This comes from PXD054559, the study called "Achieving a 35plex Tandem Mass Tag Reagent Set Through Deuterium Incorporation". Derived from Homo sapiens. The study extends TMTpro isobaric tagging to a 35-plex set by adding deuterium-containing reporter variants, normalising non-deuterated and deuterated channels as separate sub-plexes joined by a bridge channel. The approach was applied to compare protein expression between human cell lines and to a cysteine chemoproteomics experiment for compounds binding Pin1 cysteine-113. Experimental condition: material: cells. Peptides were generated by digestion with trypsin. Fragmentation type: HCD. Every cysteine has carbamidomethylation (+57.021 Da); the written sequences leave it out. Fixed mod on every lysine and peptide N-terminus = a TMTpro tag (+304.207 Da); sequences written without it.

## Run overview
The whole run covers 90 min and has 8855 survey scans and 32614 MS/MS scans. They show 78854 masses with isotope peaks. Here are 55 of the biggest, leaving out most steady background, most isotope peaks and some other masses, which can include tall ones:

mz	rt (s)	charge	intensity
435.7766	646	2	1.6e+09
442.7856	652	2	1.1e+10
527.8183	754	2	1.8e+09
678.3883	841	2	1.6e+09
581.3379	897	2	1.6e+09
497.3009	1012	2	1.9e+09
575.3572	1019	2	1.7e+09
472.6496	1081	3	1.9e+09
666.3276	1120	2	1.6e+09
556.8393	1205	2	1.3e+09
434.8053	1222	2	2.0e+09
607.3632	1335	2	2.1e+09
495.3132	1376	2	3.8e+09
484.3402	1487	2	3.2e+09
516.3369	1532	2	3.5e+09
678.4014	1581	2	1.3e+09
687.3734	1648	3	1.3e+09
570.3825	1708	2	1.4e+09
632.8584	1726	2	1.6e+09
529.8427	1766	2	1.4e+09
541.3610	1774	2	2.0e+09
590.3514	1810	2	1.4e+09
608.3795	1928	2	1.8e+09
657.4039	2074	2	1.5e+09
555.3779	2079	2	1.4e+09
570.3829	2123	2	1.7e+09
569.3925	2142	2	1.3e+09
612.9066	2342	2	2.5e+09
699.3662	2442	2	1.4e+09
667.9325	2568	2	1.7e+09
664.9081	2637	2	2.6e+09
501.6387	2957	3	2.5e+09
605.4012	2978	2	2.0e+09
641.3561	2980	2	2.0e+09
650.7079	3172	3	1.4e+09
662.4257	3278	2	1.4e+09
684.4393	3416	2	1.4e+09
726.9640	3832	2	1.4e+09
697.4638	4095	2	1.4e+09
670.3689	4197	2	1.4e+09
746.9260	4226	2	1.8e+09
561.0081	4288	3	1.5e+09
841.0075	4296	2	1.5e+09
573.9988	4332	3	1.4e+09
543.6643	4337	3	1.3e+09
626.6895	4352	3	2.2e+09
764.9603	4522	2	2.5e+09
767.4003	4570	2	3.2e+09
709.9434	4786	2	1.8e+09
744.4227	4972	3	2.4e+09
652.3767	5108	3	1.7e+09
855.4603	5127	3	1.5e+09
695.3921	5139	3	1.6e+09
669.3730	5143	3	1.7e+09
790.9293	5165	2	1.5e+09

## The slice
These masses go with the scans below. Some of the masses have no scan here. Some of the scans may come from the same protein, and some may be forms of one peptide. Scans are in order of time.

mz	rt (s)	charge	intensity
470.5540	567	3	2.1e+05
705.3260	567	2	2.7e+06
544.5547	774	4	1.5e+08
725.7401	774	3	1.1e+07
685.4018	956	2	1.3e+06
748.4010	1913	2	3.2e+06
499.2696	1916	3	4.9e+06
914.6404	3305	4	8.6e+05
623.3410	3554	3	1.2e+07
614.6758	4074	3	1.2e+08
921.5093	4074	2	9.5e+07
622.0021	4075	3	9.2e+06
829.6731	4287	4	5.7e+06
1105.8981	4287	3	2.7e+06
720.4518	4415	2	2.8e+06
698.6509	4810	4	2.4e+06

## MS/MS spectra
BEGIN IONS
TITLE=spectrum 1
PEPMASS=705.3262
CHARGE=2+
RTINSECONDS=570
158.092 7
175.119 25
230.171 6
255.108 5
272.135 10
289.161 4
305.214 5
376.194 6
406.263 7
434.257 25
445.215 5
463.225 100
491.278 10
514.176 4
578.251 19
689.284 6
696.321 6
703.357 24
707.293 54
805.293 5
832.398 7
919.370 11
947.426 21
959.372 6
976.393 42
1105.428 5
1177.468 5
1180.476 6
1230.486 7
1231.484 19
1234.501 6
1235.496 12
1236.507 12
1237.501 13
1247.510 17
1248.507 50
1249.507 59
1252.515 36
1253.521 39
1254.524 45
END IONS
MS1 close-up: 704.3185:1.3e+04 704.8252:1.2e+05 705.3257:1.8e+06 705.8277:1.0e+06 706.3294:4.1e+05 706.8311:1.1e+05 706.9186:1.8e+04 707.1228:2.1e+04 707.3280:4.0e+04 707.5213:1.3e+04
Peak labels:
y4 463.225
y6 707.293
y9 976.393
y1 175.119
b1 434.257
b4 703.357
b6 947.426
y5 578.251
y8 919.370
b2 491.278
y2-NH3 272.135
a1 406.263
y1-NH3 158.092
b5 832.398
prec-H2O++ 696.321
y6-H2O 689.284
y9-NH3 959.372
y3 376.194
y4-H2O 445.215
y7-NH3 805.293
cleaved tag 305.214
y2 289.161
Sequences that fit:
1. EGPDEDSSNR	almost certain, 99%

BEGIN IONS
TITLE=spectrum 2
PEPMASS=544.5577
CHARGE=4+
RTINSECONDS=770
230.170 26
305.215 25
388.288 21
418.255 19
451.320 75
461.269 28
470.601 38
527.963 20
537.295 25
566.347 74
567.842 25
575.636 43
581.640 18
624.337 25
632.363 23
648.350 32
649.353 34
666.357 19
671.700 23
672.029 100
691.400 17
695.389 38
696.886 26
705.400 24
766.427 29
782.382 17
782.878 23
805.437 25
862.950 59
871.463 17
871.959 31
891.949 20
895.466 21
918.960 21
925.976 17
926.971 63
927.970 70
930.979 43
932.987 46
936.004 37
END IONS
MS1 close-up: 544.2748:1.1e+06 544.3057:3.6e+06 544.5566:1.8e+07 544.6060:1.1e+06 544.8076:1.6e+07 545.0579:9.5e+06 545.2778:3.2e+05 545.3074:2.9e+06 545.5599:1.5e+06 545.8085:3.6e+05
Peak labels:
y1 451.320
y2 566.347
b9++ 862.950
b9+++ 575.636
b6+++ 470.601
y3 695.389
y4 766.427
b6-NH3++ 696.886
b8+++ 537.295
b8++ 805.437
cleaved tag 305.215
b4-NH3++ 567.842
b6++ 705.400
b5-NH3++ 632.363
y5 895.466
Sequences that fit:
1. RKEEEEAEDK	almost certain, 99%

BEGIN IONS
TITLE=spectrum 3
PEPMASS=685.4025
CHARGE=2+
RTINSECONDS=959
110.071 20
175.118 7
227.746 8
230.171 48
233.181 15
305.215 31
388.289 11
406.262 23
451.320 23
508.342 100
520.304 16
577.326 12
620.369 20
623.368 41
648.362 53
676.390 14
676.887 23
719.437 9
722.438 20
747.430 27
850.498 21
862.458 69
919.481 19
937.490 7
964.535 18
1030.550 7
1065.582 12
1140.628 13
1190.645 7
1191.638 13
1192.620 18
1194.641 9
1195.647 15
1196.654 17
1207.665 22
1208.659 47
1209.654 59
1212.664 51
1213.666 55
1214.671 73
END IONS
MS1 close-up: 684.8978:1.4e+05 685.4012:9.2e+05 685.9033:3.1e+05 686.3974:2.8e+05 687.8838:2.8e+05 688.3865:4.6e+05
Peak labels:
y2 508.342
b6 862.458
b4 648.362
y3 623.368
cleaved tag 305.215
b5 747.430
b1 406.262
prec-NH3++ 676.887
y1 451.320
y6 850.498
a4 620.369
y4 722.438
b7 919.481
y7 964.535
b2 520.304
prec-H2O++ 676.390
b3 577.326
a5 719.437
Sequences that fit:
1. TNGAVN(deam)GK	almost certain, 99%

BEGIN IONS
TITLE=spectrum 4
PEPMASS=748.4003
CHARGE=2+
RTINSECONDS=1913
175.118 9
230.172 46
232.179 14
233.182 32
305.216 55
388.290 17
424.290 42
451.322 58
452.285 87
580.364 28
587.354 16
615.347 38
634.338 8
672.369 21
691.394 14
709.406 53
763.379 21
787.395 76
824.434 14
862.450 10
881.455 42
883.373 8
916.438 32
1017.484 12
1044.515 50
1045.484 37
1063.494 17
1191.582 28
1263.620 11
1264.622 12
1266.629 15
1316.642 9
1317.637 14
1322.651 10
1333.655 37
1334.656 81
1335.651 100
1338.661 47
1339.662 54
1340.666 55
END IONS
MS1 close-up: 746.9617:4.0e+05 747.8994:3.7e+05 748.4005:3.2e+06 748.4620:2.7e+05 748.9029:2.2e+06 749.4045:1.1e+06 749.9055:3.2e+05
Peak labels:
b1 452.285
b4 787.395
y1 451.322
cleaved tag 305.216
y3 709.406
y6 1044.515
a1 424.290
y5 881.455
b2 615.347
b6 1045.484
b5 916.438
y2 580.364
b3 672.369
a2 587.354
y4 824.434
y3-H2O 691.394
a6 1017.484
Sequences that fit:
1. FYGDEEK	almost certain, 99%

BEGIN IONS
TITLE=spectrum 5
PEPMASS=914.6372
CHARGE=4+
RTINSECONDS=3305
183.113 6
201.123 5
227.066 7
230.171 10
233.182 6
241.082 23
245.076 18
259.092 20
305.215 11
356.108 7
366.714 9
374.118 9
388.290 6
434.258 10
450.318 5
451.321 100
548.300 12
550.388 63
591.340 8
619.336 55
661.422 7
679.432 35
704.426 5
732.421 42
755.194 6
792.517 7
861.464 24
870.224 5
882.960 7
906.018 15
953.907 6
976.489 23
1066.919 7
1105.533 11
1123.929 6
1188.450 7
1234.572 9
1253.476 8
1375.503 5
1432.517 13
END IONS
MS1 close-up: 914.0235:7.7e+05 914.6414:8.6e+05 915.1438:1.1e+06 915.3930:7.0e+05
Peak labels:
y1 451.321
y2 550.388
b3 619.336
b4 732.421
y3 679.432
b5 861.464
int EE-H2O 241.082
b6 976.489
int EE 259.092
int ED 245.076
b2 548.300
b7 1105.533
cleaved tag 305.215
b1 434.258
b8 1234.572
int EDE 374.118
a3 591.340
int EDE-H2O 356.108
y3-H2O 661.422
y4 792.517
int ED-H2O 227.066
a4 704.426
Sequences that fit:
1. ENAIEDEEEEEEEDDDEEEDDLEVK with a sodium ion in place of a proton (+21.982 Da) (unlocalised)	highly likely, 90%

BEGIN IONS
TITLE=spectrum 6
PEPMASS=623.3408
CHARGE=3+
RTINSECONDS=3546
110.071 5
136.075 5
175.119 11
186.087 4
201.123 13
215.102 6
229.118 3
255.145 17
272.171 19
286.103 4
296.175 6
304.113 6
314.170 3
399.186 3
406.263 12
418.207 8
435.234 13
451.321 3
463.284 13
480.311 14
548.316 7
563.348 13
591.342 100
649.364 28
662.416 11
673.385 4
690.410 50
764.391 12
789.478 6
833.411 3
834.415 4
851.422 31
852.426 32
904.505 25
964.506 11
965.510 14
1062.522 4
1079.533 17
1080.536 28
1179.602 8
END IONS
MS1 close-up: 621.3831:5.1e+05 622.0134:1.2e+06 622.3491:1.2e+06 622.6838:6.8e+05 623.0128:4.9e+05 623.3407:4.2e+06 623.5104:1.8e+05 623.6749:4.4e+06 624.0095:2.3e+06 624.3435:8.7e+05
Peak labels:
b3 591.342
b4 690.410
y7 iso1 852.426
y7 851.422
y5 649.364
b6 904.505
y2 272.171
y9 1079.533
y2-NH3 255.145
y3 435.234
b2 463.284
a3 563.348
int IS 201.123
y6 764.391
b1 406.263
a4 662.416
y8 964.506
y1 175.119
y3-NH3 418.207
y4 548.316
b5 789.478
int VD 215.102
int SDT 304.113
imm(Y) 136.075
b4-NH3 673.385
int SDT-H2O 286.103
int GQ 186.087
int VVD 314.170
y7-H2O 833.411
int DI 229.118
Sequences that fit:
1. TGQVVDISDTIYPR	almost certain, 99%

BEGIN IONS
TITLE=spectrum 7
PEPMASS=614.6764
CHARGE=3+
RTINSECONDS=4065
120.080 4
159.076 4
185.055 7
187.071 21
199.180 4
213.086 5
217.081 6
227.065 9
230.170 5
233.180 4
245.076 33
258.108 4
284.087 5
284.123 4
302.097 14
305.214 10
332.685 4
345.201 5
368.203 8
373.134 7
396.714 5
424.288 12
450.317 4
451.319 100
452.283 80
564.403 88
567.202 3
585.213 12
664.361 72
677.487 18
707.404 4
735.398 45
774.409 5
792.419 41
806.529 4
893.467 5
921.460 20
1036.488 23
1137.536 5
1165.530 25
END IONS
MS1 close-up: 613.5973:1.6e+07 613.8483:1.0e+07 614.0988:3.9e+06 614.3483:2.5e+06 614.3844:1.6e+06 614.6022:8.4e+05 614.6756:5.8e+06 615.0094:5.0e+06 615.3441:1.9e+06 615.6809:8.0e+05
Peak labels:
y1 451.319
y2 564.403
b1 452.283
b3 664.361
b4 735.398
b5 792.419
int ED 245.076
b8 1165.530
b7 1036.488
int DA 187.071
b6 921.460
y3 677.487
int GED 302.097
int PDAGED 585.213
a1 424.288
cleaved tag 305.214
int ED-H2O 227.065
int DAGE 373.134
int ED-CO 217.081
int GED-H2O 284.087
a8 1137.536
int PD 213.086
b5-H2O 774.409
a6 893.467
int DA-CO 159.076
a4 707.404
y4 806.529
int PDA 284.123
int AGE 258.108
imm(F) 120.080
Sequences that fit:
1. FPDAGEDELLK	almost certain, 99%

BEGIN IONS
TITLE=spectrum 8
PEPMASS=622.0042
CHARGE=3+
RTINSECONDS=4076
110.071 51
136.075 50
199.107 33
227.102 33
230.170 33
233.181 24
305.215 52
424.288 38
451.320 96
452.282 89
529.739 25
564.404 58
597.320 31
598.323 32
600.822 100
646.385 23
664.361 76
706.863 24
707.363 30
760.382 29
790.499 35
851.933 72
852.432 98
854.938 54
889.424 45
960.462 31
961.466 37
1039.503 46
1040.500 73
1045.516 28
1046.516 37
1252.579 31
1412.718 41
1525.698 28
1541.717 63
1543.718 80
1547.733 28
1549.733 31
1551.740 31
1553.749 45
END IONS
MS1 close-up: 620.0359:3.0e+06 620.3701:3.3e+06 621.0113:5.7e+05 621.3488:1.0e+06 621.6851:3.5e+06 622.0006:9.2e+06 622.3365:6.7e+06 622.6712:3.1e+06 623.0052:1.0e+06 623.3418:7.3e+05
Peak labels:
y8++ 600.822
y1 451.320
b1 452.282
b3 664.361
y2 564.404
cleaved tag 305.215
y10 1412.718
a1 424.288
y10++ iso1 707.363
y10++ 706.863
Sequences that fit:
1. FPDAGEDELLK and a sodium ion in place of a proton (+21.982 Da), position not fixed by the fragments	less likely, 35%
2. something unlisted	more likely than not, 65%

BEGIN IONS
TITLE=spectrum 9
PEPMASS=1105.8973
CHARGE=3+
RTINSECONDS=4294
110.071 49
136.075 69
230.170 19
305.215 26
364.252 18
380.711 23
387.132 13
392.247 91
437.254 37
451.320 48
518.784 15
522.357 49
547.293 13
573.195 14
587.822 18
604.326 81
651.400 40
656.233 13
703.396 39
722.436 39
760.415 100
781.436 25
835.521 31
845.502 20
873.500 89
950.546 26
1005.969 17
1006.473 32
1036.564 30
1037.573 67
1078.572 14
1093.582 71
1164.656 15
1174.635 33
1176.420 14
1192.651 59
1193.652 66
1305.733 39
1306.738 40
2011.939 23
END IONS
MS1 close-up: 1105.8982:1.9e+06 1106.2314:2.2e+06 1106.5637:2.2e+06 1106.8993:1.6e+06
Peak labels:
b5 760.415
b1 392.247
b6 873.500
b3 604.326
b8 1093.582
imm(Y) 136.075
y7 1037.573
b9 iso1 1193.652
b9 1192.651
imm(H) 110.071
y2 522.357
y1 451.320
b10 iso1 1306.738
y3 651.400
b10 1305.733
y4 722.436
b4 703.396
y8 1174.635
y15++ iso1 1006.473
y5 835.521
b7 1036.564
y6 950.546
cleaved tag 305.215
a6 845.502
a1 364.252
y8++ 587.822
y15++ 1005.969
a9 1164.656
int PECGE 573.195
int PEC 387.132
Sequences that fit:
1. SPDVGLYGVIPECGETYHSDLAEAK	almost certain, 99%

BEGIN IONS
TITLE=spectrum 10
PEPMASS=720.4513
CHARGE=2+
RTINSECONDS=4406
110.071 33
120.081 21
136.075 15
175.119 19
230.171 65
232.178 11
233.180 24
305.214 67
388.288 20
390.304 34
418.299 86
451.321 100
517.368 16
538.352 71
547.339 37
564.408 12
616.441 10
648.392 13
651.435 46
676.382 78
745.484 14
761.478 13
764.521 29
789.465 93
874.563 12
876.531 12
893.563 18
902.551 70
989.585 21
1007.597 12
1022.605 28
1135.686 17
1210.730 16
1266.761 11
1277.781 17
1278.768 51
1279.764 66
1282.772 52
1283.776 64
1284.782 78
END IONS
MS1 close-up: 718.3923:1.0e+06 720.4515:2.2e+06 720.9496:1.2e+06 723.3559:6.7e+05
Peak labels:
y1 451.321
b4 789.465
b1 418.299
b3 676.382
y2 538.352
b5 902.551
cleaved tag 305.214
y3 651.435
b2 547.339
a1 390.304
y4 764.521
y6 1022.605
b6 989.585
y5 893.563
a3 648.392
a4 761.478
y5-NH3 876.531
Sequences that fit:
1. LEELLSK	almost certain, 98%

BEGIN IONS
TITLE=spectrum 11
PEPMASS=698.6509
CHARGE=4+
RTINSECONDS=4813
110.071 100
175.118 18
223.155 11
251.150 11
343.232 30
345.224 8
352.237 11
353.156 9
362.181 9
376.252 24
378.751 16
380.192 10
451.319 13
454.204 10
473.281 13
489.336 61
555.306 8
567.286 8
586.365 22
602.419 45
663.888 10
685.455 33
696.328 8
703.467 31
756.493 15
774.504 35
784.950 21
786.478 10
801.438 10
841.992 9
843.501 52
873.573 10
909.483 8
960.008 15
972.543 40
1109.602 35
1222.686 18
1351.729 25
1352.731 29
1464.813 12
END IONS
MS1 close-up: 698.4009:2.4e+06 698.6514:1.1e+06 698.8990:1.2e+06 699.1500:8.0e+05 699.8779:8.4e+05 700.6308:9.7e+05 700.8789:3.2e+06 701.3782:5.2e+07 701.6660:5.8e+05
Peak labels:
imm(H) 110.071
b2 489.336
y8 843.501
b3 602.419
y9 972.543
y10 1109.602
b5 774.504
b4-H2O 685.455
b4 703.467
y12 iso1 1352.731
y12 1351.729
b1 376.252
y5 586.365
b12++ 784.950
y1 175.118
y11 1222.686
b5-H2O 756.493
y4 473.281
y13 1464.813
int HI 251.150
int HI-CO 223.155
y14++ 801.438
b10++ 663.888
int HIE 380.192
int TSQH 454.204
y7 786.478
b6 873.573
int HIE-H2O 362.181
int SQH 353.156
y10++ 555.306
y3 345.224
Sequences that fit:
1. ALLTAVTSQHIEIHEGTVLQAVR picked at isotope +1	almost certain, 99%

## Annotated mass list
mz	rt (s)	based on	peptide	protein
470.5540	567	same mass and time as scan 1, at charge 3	EGPDEDSSNR	PDIA4
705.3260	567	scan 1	EGPDEDSSNR	PDIA4
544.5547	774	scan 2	RKEEEEAEDK	CALR
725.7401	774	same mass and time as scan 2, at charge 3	RKEEEEAEDK	CALR
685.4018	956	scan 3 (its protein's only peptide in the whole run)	TNGAVN(deam)GK	GBA1 (rests on one peptide)
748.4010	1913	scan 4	FYGDEEK	CALR
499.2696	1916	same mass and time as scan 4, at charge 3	FYGDEEK	CALR
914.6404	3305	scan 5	ENAIEDEEEEEEEDDDEEEDDLEVK with a sodium ion in place of a proton (+21.982 Da) (unlocalised)	PDIA4
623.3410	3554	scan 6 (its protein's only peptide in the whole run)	TGQVVDISDTIYPR	XIAP (rests on one peptide)
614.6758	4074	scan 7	FPDAGEDELLK	IQGAP1
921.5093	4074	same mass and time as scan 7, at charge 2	FPDAGEDELLK	IQGAP1
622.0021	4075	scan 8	FPDAGEDELLK and a sodium ion in place of a proton (+21.982 Da), position not fixed by the fragments (only a guess)	IQGAP1, if the peptide is right
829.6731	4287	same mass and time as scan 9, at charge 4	SPDVGLYGVIPECGETYHSDLAEAK	IQGAP1
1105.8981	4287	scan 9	SPDVGLYGVIPECGETYHSDLAEAK	IQGAP1
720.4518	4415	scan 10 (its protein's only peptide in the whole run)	LEELLSK	CRISPLD2 (or a close relative) (rests on one peptide)
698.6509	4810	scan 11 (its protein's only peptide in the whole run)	ALLTAVTSQHIEIHEGTVLQAVR picked at isotope +1	ARFGEF1 (rests on one peptide)

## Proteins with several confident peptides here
- Scans 1 and 5: 2 peptides of Protein disulfide-isomerase A4 (PDIA4, P13667). These scans cover residues 25-59 of its 645 residues.
- Scans 2 and 4: 2 peptides of Calreticulin (CALR, P27797). These scans cover residues 56-62 and 376-385 of its 417 residues.
- Scans 7 and 9: 2 peptides of Ras GTPase-activating-like protein IQGAP1 (IQGAP1, P46940). These scans cover residues 648-672 and 1175-1185 of its 1657 residues. Scan 8 may belong here too.